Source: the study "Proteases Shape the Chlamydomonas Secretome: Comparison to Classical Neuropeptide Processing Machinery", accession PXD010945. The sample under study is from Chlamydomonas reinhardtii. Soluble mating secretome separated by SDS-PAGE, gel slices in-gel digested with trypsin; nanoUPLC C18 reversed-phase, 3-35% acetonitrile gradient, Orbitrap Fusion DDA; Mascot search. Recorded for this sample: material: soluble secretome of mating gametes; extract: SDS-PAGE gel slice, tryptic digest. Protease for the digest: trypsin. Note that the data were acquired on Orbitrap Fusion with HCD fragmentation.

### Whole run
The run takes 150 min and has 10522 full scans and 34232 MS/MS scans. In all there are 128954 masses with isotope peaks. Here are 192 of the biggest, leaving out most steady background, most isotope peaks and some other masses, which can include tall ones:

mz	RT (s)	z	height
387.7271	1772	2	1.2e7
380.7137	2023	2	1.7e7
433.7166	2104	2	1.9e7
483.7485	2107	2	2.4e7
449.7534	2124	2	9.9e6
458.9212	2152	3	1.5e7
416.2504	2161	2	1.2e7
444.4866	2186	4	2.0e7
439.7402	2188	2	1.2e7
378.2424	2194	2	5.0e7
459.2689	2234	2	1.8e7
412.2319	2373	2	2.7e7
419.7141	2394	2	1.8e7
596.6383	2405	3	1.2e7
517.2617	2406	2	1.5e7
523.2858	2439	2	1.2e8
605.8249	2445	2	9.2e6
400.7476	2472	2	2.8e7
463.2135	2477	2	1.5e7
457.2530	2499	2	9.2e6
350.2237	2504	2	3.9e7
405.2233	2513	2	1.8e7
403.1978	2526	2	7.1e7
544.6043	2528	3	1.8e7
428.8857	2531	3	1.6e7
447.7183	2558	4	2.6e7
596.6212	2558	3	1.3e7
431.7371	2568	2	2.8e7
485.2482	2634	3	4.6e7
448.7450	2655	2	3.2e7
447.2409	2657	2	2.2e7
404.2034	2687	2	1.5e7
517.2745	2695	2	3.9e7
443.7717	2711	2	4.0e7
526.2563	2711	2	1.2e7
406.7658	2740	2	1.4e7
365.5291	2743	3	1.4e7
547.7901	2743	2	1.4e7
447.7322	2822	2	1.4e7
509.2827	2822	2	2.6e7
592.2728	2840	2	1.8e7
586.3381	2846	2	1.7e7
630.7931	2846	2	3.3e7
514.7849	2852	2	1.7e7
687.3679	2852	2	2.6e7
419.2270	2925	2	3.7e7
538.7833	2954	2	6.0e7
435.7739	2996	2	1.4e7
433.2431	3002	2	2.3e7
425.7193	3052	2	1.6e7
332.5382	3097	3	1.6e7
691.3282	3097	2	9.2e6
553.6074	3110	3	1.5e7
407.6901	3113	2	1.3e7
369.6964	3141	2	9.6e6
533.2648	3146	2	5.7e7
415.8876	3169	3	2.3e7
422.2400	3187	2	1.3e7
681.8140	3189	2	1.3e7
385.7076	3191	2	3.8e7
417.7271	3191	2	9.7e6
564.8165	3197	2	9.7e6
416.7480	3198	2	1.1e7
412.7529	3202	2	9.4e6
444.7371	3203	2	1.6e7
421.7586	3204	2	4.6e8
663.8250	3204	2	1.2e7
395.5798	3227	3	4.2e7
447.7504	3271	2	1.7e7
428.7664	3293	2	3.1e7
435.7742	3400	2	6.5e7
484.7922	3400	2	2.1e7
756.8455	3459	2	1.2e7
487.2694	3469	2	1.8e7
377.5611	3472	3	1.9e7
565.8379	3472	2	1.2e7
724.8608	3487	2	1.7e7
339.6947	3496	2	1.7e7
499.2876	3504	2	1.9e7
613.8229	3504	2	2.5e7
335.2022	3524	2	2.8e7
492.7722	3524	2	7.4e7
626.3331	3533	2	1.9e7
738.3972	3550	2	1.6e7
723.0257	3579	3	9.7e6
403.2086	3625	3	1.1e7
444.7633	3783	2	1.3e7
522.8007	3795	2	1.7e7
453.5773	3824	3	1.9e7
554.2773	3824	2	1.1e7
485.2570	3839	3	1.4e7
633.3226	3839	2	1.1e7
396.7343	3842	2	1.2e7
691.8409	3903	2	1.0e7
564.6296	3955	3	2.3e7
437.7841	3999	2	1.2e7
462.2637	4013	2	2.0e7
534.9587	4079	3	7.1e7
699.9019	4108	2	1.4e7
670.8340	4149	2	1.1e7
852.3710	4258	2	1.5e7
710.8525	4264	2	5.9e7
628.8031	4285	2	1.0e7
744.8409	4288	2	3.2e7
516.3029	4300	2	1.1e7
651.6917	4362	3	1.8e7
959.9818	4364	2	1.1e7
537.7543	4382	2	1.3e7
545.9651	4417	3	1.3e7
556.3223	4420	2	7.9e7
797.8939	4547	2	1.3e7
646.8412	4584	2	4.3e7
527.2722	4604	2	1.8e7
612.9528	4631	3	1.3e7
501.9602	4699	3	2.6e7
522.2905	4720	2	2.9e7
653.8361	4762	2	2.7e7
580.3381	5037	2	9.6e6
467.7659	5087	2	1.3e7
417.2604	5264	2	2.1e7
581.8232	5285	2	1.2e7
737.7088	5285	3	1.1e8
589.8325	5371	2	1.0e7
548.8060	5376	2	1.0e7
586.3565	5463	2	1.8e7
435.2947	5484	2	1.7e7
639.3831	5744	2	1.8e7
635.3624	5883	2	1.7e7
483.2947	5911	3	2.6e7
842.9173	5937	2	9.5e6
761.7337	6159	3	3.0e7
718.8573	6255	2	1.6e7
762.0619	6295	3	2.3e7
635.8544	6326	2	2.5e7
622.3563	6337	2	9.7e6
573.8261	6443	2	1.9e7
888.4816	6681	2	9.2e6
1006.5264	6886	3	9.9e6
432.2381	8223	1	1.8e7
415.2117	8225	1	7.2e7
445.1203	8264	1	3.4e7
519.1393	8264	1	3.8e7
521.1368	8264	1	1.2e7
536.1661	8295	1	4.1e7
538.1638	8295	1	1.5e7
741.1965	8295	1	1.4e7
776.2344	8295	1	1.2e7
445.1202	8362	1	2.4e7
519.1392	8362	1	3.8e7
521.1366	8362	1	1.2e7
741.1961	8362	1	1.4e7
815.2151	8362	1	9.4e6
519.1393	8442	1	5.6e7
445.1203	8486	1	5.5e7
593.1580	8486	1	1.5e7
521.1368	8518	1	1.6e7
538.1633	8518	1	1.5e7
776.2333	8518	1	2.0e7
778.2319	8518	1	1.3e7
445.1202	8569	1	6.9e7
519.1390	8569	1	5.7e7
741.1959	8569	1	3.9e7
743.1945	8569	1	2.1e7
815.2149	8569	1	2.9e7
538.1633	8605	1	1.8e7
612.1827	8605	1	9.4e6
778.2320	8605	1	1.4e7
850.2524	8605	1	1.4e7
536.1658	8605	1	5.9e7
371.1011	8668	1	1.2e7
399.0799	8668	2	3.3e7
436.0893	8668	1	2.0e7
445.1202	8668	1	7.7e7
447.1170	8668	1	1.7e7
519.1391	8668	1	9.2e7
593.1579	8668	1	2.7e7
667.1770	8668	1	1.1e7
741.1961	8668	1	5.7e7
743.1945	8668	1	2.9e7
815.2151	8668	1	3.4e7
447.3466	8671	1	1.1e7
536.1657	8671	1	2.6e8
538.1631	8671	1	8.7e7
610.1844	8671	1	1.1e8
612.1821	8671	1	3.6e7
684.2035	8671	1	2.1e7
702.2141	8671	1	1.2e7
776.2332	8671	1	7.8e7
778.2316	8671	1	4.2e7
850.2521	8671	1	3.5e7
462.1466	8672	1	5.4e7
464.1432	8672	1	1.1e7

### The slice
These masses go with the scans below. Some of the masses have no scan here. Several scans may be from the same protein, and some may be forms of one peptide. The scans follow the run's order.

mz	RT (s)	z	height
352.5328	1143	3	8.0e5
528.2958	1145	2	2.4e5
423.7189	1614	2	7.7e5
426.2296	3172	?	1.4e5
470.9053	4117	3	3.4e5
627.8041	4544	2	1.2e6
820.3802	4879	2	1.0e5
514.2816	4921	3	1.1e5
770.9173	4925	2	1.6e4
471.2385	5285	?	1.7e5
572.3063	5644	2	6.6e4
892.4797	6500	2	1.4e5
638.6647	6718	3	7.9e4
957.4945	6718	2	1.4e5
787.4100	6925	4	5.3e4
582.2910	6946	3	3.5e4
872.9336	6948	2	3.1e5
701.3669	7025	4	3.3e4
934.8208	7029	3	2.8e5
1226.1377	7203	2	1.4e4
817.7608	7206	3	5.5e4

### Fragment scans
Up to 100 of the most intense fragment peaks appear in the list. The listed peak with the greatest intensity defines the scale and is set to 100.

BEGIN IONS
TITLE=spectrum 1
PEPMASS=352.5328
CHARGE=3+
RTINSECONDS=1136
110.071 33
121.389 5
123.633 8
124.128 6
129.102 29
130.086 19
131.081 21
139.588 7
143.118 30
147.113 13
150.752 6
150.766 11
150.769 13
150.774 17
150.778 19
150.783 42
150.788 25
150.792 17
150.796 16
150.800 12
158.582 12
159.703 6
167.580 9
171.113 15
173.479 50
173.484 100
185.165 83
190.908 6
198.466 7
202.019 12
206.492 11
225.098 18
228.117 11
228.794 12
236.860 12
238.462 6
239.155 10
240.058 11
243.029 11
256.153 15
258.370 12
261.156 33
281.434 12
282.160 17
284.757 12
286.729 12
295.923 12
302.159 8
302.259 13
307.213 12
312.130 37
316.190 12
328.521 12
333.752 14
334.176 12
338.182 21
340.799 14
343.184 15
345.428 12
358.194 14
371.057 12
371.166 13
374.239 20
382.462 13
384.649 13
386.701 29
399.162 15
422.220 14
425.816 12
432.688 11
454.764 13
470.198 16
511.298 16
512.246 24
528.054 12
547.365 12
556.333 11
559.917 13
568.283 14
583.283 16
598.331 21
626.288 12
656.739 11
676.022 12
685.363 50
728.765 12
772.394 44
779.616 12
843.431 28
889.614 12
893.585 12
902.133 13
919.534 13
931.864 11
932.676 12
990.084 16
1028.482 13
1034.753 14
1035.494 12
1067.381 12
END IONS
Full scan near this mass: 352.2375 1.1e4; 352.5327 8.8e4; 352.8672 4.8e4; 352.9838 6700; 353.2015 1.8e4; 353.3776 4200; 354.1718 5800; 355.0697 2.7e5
Marked peaks: {"185.165": "a2", "685.363": "y6", "772.394": "y7", "312.130": "int SSH", "261.156": "y2", "110.071": "imm H", "129.102": "y1-18", "386.701": "y7(2+)", "843.431": "y8", "338.182": "int SHL", "131.081": "y2(2+)", "598.331": "y5", "374.239": "y3", "130.086": "y1-17", "511.298": "y4", "399.162": "int SSSH", "256.153": "y4(2+)", "343.184": "y6(2+)", "422.220": "y8(2+)", "147.113": "y1", "334.176": "y6-18(2+)"}
Suggested sequence: IVASSSHLNK, probability 99%

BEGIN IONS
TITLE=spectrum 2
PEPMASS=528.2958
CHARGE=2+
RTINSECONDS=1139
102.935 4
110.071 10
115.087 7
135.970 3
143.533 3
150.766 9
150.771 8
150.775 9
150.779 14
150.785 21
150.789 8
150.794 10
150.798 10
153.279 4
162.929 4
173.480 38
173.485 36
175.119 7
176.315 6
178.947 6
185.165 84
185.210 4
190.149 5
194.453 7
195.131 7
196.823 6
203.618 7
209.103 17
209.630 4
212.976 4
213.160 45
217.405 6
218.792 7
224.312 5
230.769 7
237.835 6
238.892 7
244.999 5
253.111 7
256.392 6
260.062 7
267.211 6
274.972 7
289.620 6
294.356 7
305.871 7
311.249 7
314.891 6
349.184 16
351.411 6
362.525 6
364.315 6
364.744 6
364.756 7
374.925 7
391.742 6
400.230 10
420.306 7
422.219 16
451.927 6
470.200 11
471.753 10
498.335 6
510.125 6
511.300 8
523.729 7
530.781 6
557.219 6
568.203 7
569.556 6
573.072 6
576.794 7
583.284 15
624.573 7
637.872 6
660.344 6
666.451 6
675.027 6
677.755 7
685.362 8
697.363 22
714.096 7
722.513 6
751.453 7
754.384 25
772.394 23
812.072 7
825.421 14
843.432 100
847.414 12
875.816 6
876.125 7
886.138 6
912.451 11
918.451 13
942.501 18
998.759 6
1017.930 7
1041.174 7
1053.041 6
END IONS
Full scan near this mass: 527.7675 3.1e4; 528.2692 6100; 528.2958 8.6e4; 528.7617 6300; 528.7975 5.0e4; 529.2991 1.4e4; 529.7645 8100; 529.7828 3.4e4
The same neutral mass as scan 1, in a different charge state and at about the same time. Recurring here: scan 1's y4, y6, y7, y8 and y8(2+).
Marked peaks: {"843.432": "y8", "185.165": "a2", "213.160": "b2", "754.384": "y7-18", "772.394": "y7", "942.501": "y9", "422.219": "y8(2+)", "825.421": "y8-18", "110.071": "imm H", "471.753": "y9(2+)", "685.362": "y6", "511.300": "y4"}
Suggested sequence: IVASSSHLNK, probability 99%

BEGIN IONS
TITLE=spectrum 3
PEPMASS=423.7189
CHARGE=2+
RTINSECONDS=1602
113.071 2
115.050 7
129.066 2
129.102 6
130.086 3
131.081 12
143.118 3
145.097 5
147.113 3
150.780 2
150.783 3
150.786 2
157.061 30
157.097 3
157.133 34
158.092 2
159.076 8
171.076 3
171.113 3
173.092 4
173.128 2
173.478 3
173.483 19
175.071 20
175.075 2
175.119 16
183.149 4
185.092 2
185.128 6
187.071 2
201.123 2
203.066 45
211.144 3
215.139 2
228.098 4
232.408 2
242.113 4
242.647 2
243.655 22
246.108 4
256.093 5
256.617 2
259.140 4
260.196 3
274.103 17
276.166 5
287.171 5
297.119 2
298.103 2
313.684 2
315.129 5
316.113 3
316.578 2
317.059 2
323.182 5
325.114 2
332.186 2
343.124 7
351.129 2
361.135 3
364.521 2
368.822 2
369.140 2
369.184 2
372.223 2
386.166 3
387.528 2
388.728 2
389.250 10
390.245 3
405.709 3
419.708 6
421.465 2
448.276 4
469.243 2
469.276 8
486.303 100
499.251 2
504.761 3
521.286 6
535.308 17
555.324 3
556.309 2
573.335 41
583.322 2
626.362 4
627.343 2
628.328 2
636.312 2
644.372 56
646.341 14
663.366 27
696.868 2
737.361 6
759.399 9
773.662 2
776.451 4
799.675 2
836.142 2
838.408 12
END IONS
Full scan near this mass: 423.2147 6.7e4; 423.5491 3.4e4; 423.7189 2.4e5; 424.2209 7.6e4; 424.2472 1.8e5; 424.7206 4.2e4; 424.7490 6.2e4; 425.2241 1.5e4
Marked peaks: {"486.303": "y4", "644.372": "y6", "203.066": "b2", "573.335": "y5", "243.655": "y4(2+)", "175.071": "a2", "274.103": "b3", "175.119": "y1", "131.081": "int AS-28", "389.250": "y3", "759.399": "y7", "469.276": "y4-17", "159.076": "int AS", "343.124": "b4-18", "256.093": "b3-18", "276.166": "y2", "287.171": "y5(2+)", "259.140": "y2-17", "626.362": "y6-18", "246.108": "a3", "183.149": "int PL-28", "361.135": "b4", "555.324": "y5-18", "211.144": "int PL", "157.097": "int SP-28", "185.092": "int SP", "158.092": "y1-17", "187.071": "int DA", "313.684": "y6-18(2+)", "556.309": "y5-17", "627.343": "y6-17", "215.139": "int LT", "372.223": "y3-17"}
Suggested sequence: SDASPLTR, probability 99%
Probably mixed in: ALQSSTLK (2+, m/z 424.25): y1 147.113, b2 185.128, y2 260.196, y4 448.276, y5 535.308, y6 663.366, y7 776.451

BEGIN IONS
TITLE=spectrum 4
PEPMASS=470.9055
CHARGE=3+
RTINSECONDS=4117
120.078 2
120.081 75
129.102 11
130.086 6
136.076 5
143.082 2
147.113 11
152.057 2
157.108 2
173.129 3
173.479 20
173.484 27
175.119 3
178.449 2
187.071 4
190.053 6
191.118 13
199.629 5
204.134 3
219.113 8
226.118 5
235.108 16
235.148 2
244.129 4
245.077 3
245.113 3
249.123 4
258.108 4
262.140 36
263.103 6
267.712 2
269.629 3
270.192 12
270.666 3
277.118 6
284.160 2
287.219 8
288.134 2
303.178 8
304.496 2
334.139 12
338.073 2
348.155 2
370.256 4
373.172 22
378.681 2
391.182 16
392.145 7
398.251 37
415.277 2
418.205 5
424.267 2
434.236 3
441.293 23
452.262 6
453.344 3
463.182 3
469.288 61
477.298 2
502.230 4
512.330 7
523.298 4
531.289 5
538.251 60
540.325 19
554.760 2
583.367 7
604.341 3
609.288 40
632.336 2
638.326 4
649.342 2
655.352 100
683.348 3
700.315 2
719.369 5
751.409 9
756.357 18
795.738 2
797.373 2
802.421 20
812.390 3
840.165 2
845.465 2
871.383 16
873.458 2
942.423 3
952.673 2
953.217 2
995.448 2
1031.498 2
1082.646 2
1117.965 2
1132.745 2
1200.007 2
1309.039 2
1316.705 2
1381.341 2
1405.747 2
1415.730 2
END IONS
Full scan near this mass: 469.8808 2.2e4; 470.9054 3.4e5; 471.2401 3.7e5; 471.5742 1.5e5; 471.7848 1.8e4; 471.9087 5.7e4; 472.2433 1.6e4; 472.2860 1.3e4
Marked peaks: {"655.352": "b6", "120.081": "imm F", "469.288": "b4", "538.251": "y4", "609.288": "y5", "398.251": "b3", "262.140": "y2", "441.293": "a4", "373.172": "y3-18", "802.421": "b7", "540.325": "b5", "756.357": "y6", "871.383": "y7", "235.108": "int DF-28", "391.182": "y3", "191.118": "b3-17(2+)", "334.139": "int ADF", "270.192": "b2", "147.113": "y1", "129.102": "y1-18", "219.113": "int FA", "392.145": "int FED", "512.330": "a5", "277.118": "int FE", "263.103": "int DF", "130.086": "y1-17", "452.262": "b4-17", "199.629": "b3(2+)", "244.129": "y2-18", "249.123": "int FE-28", "258.108": "int AAD", "370.256": "a3", "187.071": "int AD", "523.298": "b5-17", "638.326": "b6-17", "463.182": "int AFED", "245.113": "y2-17", "269.629": "y4(2+)", "245.077": "int ED", "270.666": "b5(2+)", "942.423": "y8", "873.458": "b8", "348.155": "int AFE", "378.681": "y6(2+)", "995.448": "y9-18", "143.082": "int AA", "845.465": "a8", "235.148": "b4(2+)"}
Suggested sequence: RIQAADFAFEDK, probability 99%
Probably mixed in: YTSLVESTIDQR (3+, m/z 471.24): y1 175.119, y2 303.178, y3 418.205, y4 531.289, y5 632.336, y6 719.369

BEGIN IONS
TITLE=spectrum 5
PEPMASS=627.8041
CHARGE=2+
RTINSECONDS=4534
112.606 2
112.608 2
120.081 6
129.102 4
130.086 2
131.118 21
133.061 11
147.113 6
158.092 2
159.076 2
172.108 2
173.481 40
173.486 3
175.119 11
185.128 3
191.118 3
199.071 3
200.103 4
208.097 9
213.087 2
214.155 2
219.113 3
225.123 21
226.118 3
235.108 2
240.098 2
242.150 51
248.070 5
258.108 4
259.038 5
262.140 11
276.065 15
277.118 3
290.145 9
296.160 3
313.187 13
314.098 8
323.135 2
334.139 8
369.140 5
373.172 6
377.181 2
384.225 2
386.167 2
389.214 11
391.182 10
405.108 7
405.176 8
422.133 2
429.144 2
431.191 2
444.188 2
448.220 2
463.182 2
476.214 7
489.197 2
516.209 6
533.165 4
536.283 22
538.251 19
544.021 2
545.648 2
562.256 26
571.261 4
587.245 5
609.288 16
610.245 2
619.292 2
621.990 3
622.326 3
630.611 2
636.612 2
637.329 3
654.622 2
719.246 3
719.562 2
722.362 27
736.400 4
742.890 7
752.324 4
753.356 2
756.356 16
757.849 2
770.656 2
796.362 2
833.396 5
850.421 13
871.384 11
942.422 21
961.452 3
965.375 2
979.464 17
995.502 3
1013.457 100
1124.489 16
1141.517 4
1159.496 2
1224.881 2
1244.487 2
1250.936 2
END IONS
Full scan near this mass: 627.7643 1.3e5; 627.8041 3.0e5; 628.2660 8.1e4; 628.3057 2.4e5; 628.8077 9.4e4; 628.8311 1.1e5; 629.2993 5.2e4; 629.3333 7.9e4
Against scan 4, this peptide measures about 156.10 Da lighter. Shared peaks include that scan's y1, y2, y3, y4, y5, y6, y7 and y8. Shifted by that mass: that scan's b3 to 242.150 (b2 here), b4 to 313.187 (b3 here), b5 to 384.225 (b4 here).
Marked peaks: {"1013.457": "y9", "242.150": "b2", "562.256": "y10-18(2+)", "225.123": "b2-17", "942.422": "y8", "538.251": "y4", "609.288": "y5", "1124.489": "y10-17", "756.356": "y6", "313.187": "b3", "871.384": "y7", "262.140": "y2", "391.182": "y3", "405.176": "int AADF", "334.139": "int ADF", "120.081": "imm F", "147.113": "y1", "373.172": "y3-18", "258.108": "int AAD", "200.103": "int QA", "571.261": "y10(2+)", "129.102": "y1-18", "1141.517": "y10", "191.118": "int FA-28", "277.118": "int FE", "219.113": "int FA", "296.160": "b3-17", "463.182": "int AFED", "172.108": "int QA-28", "384.225": "b4", "214.155": "a2", "386.167": "int QAAD", "130.086": "y1-17", "619.292": "p-17(2+)"}
Suggested sequence: IQAADFAFEDK, probability 99%

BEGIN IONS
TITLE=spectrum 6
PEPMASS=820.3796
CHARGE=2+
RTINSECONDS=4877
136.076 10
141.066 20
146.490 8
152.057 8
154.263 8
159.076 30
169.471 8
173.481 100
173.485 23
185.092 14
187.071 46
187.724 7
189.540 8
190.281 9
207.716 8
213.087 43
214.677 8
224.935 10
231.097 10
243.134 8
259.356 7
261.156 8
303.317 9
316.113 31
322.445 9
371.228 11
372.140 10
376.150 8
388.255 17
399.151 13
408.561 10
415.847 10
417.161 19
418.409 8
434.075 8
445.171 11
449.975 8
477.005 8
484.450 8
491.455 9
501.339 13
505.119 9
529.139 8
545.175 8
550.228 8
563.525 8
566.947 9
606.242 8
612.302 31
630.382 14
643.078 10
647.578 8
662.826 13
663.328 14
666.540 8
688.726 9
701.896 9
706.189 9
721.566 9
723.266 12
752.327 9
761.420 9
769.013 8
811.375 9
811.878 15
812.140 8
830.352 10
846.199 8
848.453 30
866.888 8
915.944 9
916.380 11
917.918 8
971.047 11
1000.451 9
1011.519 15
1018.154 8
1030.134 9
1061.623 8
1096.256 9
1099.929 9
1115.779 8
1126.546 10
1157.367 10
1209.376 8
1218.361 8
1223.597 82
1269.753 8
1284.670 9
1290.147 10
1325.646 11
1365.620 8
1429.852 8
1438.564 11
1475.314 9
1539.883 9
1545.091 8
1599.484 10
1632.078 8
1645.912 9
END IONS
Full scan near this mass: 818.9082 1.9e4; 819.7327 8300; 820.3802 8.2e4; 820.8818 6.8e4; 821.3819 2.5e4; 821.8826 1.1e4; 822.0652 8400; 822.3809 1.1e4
Marked peaks: {"1223.597": "y10", "187.071": "b2", "612.302": "y10(2+)", "316.113": "b3", "159.076": "a2", "848.453": "y7", "417.161": "b4", "388.255": "y3", "1011.519": "y8", "811.878": "p-18(2+) 13C", "630.382": "y5", "663.328": "y11(2+) 13C", "662.826": "y11(2+)", "399.151": "b4-18", "501.339": "y4", "723.266": "int PDYSME", "371.228": "y3-17", "1126.546": "y9", "136.076": "imm Y", "811.375": "p-18(2+)", "761.420": "y6", "376.150": "int PDY"}
Suggested sequence: GEETPDYSMEIQLK, probability 99%

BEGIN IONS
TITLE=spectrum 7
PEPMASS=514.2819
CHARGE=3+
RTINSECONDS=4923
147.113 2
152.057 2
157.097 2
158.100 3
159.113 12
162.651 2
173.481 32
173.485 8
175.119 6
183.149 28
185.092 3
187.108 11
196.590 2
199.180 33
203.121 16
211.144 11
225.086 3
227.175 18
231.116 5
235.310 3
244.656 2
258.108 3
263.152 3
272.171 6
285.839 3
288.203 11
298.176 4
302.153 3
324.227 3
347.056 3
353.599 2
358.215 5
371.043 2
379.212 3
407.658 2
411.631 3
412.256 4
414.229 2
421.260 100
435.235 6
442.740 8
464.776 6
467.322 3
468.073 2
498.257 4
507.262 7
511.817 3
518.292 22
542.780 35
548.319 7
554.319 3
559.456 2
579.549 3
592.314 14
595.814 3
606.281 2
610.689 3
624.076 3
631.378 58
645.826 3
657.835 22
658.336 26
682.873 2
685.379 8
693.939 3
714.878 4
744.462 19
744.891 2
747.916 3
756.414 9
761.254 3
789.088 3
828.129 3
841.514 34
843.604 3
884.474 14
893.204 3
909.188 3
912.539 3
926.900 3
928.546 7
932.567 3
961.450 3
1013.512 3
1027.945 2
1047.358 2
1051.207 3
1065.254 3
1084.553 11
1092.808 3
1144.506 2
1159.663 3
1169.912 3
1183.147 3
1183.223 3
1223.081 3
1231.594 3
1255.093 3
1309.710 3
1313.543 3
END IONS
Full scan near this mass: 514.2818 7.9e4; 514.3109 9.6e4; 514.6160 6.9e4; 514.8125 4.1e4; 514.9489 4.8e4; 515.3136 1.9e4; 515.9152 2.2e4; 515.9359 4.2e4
Marked peaks: {"542.780": "y10(2+)", "199.180": "a2", "658.336": "y12(2+) 13C", "657.835": "y12(2+)", "227.175": "b2", "884.474": "y8", "592.314": "y11(2+)", "1084.553": "y10", "756.414": "y6", "685.379": "y5", "442.740": "y8(2+)", "548.319": "y4", "507.262": "y9(2+)", "435.235": "y3", "272.171": "y2", "175.119": "y1", "358.215": "b3", "498.257": "y9-18(2+)", "302.153": "int MVA", "1013.512": "y9", "258.108": "int AEG", "414.229": "y7(2+)"}
Suggested sequence: LLMVAEGAAHIYPR, probability 99%

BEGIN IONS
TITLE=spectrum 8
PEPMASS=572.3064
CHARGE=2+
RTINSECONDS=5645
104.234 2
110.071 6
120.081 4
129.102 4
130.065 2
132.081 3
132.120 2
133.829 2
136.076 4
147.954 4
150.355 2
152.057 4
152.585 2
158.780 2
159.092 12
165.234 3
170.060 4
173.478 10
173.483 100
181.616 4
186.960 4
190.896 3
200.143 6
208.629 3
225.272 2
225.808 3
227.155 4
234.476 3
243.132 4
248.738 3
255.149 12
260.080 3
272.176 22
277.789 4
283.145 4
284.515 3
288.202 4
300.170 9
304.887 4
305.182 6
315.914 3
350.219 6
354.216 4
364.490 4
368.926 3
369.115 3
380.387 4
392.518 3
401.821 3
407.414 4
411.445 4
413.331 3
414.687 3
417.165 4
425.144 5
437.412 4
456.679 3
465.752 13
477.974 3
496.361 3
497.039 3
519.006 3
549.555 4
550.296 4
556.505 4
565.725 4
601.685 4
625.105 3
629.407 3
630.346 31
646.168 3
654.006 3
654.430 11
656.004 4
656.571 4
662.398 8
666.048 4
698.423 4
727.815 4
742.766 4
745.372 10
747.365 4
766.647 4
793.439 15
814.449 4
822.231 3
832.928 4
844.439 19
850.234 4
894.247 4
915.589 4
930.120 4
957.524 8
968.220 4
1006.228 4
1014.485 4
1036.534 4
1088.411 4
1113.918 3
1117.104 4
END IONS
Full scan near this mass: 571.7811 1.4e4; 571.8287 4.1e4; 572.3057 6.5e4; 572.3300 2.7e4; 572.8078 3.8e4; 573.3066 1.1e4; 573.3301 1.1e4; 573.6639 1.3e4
Marked peaks: {"630.346": "y6", "272.176": "a2", "844.439": "y8", "159.092": "imm W", "745.372": "y7", "300.170": "b2", "957.524": "y9", "305.182": "y3", "129.102": "y1-18"}
Suggested sequence: WLVDPLDGTK, probability 99%

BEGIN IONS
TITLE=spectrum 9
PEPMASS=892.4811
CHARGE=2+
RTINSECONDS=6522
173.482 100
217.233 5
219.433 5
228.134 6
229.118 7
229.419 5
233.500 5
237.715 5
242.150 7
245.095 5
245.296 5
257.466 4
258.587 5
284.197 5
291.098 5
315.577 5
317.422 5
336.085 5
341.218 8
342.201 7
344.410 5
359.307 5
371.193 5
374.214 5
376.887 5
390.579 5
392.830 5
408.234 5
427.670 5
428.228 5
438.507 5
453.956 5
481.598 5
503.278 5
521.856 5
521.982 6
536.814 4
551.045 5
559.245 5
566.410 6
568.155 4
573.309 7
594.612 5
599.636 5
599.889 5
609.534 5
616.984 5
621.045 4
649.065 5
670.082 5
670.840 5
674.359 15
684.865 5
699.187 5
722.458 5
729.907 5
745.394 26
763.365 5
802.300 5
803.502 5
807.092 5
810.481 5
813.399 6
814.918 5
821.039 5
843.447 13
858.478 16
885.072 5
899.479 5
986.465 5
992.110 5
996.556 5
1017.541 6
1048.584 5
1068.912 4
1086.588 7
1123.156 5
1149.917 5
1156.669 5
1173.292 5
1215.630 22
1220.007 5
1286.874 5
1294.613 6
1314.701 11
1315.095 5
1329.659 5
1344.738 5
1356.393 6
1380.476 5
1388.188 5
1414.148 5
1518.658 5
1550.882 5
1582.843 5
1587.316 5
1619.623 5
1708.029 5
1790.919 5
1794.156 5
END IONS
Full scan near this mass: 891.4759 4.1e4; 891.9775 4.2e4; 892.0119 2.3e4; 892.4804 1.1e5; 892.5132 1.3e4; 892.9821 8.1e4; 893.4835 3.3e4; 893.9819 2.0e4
Marked peaks: {"745.394": "y8", "1215.630": "y12", "858.478": "y9", "674.359": "y7", "1314.701": "y13", "573.309": "y6", "229.118": "b2", "342.201": "b3", "1086.588": "y11", "813.399": "b7", "374.214": "y4"}
Suggested sequence: VELQVEDIIATAQAAGR, probability 99%

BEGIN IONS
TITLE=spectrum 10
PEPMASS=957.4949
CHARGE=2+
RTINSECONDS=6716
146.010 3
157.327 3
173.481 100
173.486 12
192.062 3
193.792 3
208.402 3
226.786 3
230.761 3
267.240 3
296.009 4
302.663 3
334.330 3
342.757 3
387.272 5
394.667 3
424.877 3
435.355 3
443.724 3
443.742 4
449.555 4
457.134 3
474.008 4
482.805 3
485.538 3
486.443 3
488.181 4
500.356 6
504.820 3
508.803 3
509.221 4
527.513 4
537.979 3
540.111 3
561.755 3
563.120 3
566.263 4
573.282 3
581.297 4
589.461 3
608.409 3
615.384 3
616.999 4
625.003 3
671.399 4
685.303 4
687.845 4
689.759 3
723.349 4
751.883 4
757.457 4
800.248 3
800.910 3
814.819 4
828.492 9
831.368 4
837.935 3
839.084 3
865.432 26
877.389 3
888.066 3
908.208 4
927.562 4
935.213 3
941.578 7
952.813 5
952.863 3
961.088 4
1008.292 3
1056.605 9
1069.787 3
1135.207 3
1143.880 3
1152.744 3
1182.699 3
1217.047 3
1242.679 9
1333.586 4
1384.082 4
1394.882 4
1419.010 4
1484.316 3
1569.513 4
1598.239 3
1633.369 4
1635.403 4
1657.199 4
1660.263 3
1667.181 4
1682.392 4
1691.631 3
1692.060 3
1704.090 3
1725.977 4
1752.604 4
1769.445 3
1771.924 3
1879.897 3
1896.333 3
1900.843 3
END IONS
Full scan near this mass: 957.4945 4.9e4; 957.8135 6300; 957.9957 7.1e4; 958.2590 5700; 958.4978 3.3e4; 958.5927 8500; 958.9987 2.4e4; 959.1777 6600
Marked peaks: {"865.432": "y15(2+)", "1056.605": "y10", "1242.679": "y11", "828.492": "y8", "941.578": "y9", "500.356": "y4", "387.272": "y3", "757.457": "y7", "615.384": "y5"}
Suggested sequence: LAPTC[Carbamidomethyl]EWDIAAADIIVR, probability 99%

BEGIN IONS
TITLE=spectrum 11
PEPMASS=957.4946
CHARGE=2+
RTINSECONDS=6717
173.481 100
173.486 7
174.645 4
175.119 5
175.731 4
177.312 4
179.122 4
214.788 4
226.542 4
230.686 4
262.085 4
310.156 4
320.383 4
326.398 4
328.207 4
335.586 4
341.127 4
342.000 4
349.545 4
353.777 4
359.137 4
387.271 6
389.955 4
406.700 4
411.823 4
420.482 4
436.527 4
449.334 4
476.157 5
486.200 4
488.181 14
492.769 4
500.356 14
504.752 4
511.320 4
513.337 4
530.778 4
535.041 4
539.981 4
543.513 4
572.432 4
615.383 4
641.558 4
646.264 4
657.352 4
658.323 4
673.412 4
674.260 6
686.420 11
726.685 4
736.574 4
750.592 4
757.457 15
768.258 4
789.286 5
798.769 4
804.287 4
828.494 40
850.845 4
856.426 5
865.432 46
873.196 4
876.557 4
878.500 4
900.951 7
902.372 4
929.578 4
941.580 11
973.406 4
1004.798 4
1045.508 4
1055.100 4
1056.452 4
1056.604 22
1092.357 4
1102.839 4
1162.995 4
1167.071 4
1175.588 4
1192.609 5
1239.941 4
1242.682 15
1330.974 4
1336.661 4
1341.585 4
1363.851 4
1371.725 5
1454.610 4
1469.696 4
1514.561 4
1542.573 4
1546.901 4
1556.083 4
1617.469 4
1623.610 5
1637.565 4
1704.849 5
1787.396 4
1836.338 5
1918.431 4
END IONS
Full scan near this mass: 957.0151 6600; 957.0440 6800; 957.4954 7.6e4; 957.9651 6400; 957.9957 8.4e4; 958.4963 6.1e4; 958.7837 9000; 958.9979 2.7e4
Same precursor as scan 10 and at about the same time. The peaks in common include scan 10's y4, y5, y7, y8, y9, y10, y11 and y15(2+).
Marked peaks: {"865.432": "y15(2+)", "828.494": "y8", "1056.604": "y10", "757.457": "y7", "1242.682": "y11", "500.356": "y4", "488.181": "int PTC[Carbamidomethyl]E", "941.580": "y9", "686.420": "y6", "900.951": "y16(2+)", "674.260": "int PTC[Carbamidomethyl]EW", "387.271": "y3", "856.426": "y15-18(2+)", "789.286": "int PTC[Carbamidomethyl]EWD", "476.157": "int C[Carbamidomethyl]EW", "1371.725": "y12", "175.119": "y1", "973.406": "b8", "359.137": "int PTC[Carbamidomethyl]", "615.383": "y5", "341.127": "int PTC[Carbamidomethyl]-18"}
Suggested sequence: LAPTC[Carbamidomethyl]EWDIAAADIIVR, probability 99%

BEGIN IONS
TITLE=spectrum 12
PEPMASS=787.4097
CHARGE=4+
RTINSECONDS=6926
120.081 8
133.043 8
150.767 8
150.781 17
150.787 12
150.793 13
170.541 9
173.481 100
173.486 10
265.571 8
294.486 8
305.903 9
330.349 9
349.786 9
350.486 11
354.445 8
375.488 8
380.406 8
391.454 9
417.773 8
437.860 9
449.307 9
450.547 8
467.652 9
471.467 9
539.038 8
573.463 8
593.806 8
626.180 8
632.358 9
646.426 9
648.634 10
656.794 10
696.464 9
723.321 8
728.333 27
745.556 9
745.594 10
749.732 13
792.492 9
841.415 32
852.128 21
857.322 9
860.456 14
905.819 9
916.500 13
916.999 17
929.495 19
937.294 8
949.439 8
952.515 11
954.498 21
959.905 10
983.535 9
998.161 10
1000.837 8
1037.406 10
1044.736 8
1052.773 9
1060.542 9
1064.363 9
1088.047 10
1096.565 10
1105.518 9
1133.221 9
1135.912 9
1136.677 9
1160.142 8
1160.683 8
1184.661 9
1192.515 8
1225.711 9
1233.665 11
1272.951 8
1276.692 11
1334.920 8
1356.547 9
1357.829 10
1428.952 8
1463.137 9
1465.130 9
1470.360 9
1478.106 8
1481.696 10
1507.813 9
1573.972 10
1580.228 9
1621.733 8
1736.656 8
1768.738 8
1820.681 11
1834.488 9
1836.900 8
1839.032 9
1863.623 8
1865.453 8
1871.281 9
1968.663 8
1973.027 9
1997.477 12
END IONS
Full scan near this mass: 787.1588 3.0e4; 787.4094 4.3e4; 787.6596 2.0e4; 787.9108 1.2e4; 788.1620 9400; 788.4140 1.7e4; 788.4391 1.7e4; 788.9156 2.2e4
Marked peaks: {"841.415": "b8", "728.333": "b7", "954.498": "b9", "929.495": "y8", "916.999": "y16(2+) 13C", "916.500": "y16(2+)", "1276.692": "y11", "133.043": "imm C(cam)"}
Suggested sequence: ADREANAIIC[Carbamidomethyl]QALQNISPHIPIISEENK isolated at M+2, probability 50%; or ADREANAIIC[Carbamidomethyl]QALQN[Deamidated]ISPHIPIISEENK isolated at M+1, probability 5%
A deamidated peptide is hard to tell from a heavier isotope of the unmodified one.

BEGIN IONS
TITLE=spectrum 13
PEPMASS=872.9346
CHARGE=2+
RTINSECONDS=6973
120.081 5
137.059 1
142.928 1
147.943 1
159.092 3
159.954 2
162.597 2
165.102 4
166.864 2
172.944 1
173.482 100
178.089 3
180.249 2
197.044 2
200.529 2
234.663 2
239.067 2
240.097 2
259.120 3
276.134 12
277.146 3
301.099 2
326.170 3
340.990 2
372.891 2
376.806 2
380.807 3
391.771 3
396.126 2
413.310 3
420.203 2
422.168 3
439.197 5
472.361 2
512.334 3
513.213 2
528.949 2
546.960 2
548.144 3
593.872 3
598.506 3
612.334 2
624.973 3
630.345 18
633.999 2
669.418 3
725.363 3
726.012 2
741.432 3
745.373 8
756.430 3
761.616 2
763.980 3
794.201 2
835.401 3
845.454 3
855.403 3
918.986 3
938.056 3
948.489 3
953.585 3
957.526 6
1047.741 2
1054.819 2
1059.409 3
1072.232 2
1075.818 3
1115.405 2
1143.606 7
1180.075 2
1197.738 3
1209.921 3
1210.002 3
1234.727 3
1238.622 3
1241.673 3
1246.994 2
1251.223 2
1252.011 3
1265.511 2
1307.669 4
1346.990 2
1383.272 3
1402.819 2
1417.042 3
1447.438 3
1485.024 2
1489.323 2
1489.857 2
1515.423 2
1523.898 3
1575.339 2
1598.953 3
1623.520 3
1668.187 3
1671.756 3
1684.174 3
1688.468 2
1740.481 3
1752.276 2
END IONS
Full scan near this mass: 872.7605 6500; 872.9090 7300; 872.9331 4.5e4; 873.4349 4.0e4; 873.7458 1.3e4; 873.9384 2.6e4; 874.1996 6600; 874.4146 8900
Relative to scan 8, this peptide measures about 601.26 Da heavier. Recurring here: that scan's y6, y7 and y9.
Marked peaks: {"630.345": "y6", "276.134": "b2", "745.373": "y7", "1143.606": "y10", "957.526": "y9", "439.197": "b3", "120.081": "imm F", "159.092": "imm W", "422.168": "b3-17", "612.334": "y6-18"}
Suggested sequence: FQYYWLVDPLDGTK, probability 99%

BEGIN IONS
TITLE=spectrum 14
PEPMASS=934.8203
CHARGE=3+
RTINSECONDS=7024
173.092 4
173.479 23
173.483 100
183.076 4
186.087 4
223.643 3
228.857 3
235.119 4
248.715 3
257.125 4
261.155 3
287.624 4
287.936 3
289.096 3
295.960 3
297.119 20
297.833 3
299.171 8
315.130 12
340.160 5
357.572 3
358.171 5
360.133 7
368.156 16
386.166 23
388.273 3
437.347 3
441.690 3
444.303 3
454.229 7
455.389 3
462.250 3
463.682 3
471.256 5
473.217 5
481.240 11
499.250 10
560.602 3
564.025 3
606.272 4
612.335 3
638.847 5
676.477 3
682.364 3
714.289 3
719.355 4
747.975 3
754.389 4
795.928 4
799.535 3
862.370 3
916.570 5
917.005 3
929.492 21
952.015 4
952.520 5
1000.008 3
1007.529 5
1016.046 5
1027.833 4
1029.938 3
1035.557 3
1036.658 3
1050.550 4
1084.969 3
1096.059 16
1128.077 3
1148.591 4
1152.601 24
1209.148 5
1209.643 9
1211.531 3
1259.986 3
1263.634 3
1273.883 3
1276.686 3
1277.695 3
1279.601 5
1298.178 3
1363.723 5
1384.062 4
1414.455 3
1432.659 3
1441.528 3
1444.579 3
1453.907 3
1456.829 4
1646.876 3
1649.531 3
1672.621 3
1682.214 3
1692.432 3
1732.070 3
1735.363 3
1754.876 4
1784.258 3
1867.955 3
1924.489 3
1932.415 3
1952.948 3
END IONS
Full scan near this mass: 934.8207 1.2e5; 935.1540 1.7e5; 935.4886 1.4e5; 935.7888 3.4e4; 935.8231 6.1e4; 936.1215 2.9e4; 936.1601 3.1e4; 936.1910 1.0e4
Marked peaks: {"1152.601": "y20(2+)", "386.166": "b4", "929.492": "y8", "297.119": "b3-18", "1096.059": "y19(2+)", "368.156": "b4-18", "315.130": "b3", "481.240": "b5-18", "499.250": "b5", "1209.643": "y21(2+) 13C", "299.171": "int NAI", "360.133": "int C[Carbamidomethyl]QA", "952.520": "y17(2+) 13C", "1007.529": "y18-17(2+)", "638.847": "y11(2+)", "473.217": "int IC[Carbamidomethyl]QA", "1016.046": "y18(2+)", "1209.148": "y21(2+)", "1363.723": "y12", "471.256": "a5", "358.171": "a4", "173.092": "a2", "719.355": "y6", "606.272": "y5", "257.125": "int ANA", "795.928": "y14(2+)", "952.015": "y17(2+)", "183.076": "b2-18", "1277.695": "y11 13C", "261.155": "y2", "682.364": "y12(2+)", "612.335": "b6", "1276.686": "y11"}
Suggested sequence: EANAIIC[Carbamidomethyl]QALQNISPHIPIISEENK, probability 99%

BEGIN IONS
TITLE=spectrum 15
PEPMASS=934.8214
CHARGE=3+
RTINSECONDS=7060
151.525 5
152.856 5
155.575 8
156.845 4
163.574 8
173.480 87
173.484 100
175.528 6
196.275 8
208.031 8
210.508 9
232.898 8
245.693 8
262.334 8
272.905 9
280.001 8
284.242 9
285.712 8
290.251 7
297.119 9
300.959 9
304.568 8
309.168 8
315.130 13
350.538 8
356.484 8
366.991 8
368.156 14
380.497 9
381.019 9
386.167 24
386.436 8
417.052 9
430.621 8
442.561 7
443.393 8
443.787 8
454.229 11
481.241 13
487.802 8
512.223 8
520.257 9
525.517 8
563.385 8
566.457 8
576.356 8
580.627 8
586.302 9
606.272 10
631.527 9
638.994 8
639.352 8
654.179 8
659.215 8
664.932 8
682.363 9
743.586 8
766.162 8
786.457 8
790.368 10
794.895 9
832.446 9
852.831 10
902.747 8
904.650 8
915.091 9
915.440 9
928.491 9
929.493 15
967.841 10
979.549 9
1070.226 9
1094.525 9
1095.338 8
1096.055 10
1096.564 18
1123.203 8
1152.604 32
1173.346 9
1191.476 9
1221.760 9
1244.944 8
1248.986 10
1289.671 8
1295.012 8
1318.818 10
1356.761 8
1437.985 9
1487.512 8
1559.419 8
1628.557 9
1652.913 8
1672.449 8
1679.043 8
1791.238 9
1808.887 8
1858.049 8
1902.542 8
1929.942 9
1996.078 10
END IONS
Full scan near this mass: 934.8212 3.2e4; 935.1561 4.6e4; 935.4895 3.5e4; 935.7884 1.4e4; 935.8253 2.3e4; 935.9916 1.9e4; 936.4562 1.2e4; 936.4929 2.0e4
The same precursor as scan 14. Shared peaks include that scan's b3, b4, y5, y8, y12(2+), y19(2+) and y20(2+).
Marked peaks: {"1152.604": "y20(2+)", "386.167": "b4", "1096.564": "y19(2+) 13C", "929.493": "y8", "368.156": "b4-18", "481.241": "b5-18", "315.130": "b3", "606.272": "y5", "1096.055": "y19(2+)", "297.119": "b3-18", "682.363": "y12(2+)", "832.446": "y7"}
Suggested sequence: EANAIIC[Carbamidomethyl]QALQNISPHIPIISEENK, probability 90%

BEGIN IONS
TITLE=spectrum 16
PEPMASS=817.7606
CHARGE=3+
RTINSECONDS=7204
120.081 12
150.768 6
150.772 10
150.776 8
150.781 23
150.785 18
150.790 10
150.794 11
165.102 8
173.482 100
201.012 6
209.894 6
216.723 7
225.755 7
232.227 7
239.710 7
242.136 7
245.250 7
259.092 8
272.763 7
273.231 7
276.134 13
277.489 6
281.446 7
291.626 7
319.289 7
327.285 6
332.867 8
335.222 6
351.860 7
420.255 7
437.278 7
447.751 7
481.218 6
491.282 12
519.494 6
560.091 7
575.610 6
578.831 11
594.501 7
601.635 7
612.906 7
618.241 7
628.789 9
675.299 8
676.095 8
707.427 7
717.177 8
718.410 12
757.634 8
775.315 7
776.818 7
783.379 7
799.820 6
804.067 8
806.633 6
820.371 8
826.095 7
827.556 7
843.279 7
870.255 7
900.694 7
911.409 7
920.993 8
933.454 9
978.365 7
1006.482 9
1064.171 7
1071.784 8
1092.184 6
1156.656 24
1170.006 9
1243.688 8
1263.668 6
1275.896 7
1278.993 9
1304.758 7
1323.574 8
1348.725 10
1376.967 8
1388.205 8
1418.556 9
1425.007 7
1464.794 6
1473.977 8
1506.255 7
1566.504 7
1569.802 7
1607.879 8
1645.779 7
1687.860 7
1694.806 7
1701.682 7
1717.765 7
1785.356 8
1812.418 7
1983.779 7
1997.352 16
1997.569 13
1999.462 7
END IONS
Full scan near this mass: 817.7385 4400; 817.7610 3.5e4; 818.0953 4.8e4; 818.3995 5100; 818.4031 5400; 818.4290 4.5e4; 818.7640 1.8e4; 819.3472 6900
Marked peaks: {"1156.656": "y11", "491.282": "y5", "718.410": "y7", "120.081": "imm F", "578.831": "y11(2+)", "933.454": "b8", "820.371": "b7", "1243.688": "y12", "618.241": "b5-18"}
Suggested sequence: ETEEFIALFQSPELVQVGSSLK, probability 90%

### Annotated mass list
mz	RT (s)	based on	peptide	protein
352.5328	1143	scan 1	IVASSSHLNK	3'(2'),5'-bisphosphate nucleotidase 1 (A0A2K3DHQ7)
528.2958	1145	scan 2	IVASSSHLNK	3'(2'),5'-bisphosphate nucleotidase 1 (A0A2K3DHQ7)
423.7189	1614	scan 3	SDASPLTR	3'(2'),5'-bisphosphate nucleotidase 1 (A0A2K3DHQ7)
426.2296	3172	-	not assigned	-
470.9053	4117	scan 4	RIQAADFAFEDK	3'(2'),5'-bisphosphate nucleotidase 1 (A0A2K3DHQ7)
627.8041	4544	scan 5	IQAADFAFEDK	3'(2'),5'-bisphosphate nucleotidase 1 (A0A2K3DHQ7)
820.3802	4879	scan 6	GEETPDYSMEIQLK	3'(2'),5'-bisphosphate nucleotidase 1 (A0A2K3DHQ7)
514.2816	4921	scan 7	LLMVAEGAAHIYPR	3'(2'),5'-bisphosphate nucleotidase 1 (A0A2K3DHQ7)
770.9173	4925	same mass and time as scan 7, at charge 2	LLMVAEGAAHIYPR	3'(2'),5'-bisphosphate nucleotidase 1 (A0A2K3DHQ7)
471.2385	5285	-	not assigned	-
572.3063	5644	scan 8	WLVDPLDGTK	3'(2'),5'-bisphosphate nucleotidase 1 (A0A2K3DHQ7)
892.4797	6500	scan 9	VELQVEDIIATAQAAGR	3'(2'),5'-bisphosphate nucleotidase 1 (A0A2K3DHQ7)
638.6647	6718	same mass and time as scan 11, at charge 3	LAPTC[Carbamidomethyl]EWDIAAADIIVR	3'(2'),5'-bisphosphate nucleotidase 1 (A0A2K3DHQ7)
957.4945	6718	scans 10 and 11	LAPTC[Carbamidomethyl]EWDIAAADIIVR	3'(2'),5'-bisphosphate nucleotidase 1 (A0A2K3DHQ7)
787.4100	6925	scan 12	ADREANAIIC[Carbamidomethyl]QALQNISPHIPIISEENK isolated at M+2 (uncertain)	3'(2'),5'-bisphosphate nucleotidase 1 (A0A2K3DHQ7), if the peptide is right
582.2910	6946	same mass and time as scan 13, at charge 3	FQYYWLVDPLDGTK	3'(2'),5'-bisphosphate nucleotidase 1 (A0A2K3DHQ7)
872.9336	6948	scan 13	FQYYWLVDPLDGTK	3'(2'),5'-bisphosphate nucleotidase 1 (A0A2K3DHQ7)
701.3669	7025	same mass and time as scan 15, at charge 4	EANAIIC[Carbamidomethyl]QALQNISPHIPIISEENK	3'(2'),5'-bisphosphate nucleotidase 1 (A0A2K3DHQ7)
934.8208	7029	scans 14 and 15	EANAIIC[Carbamidomethyl]QALQNISPHIPIISEENK	3'(2'),5'-bisphosphate nucleotidase 1 (A0A2K3DHQ7)
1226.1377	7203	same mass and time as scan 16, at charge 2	ETEEFIALFQSPELVQVGSSLK	3'(2'),5'-bisphosphate nucleotidase 1 (A0A2K3DHQ7)
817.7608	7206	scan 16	ETEEFIALFQSPELVQVGSSLK	3'(2'),5'-bisphosphate nucleotidase 1 (A0A2K3DHQ7)

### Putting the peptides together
- Scans 1, 2, 3, 4, 5, 6, 7, 8, 9, 10, 11, 13, 14, 15 and 16: 12 peptides of 3'(2'),5'-bisphosphate nucleotidase 1 (CHLRE_08g376100v5, A0A2K3DHQ7). These scans cover residues 10-40, 59-66, 70-94, 104-117, 170-181 and 185-247 of its 306 residues. Scan 12 may belong here too.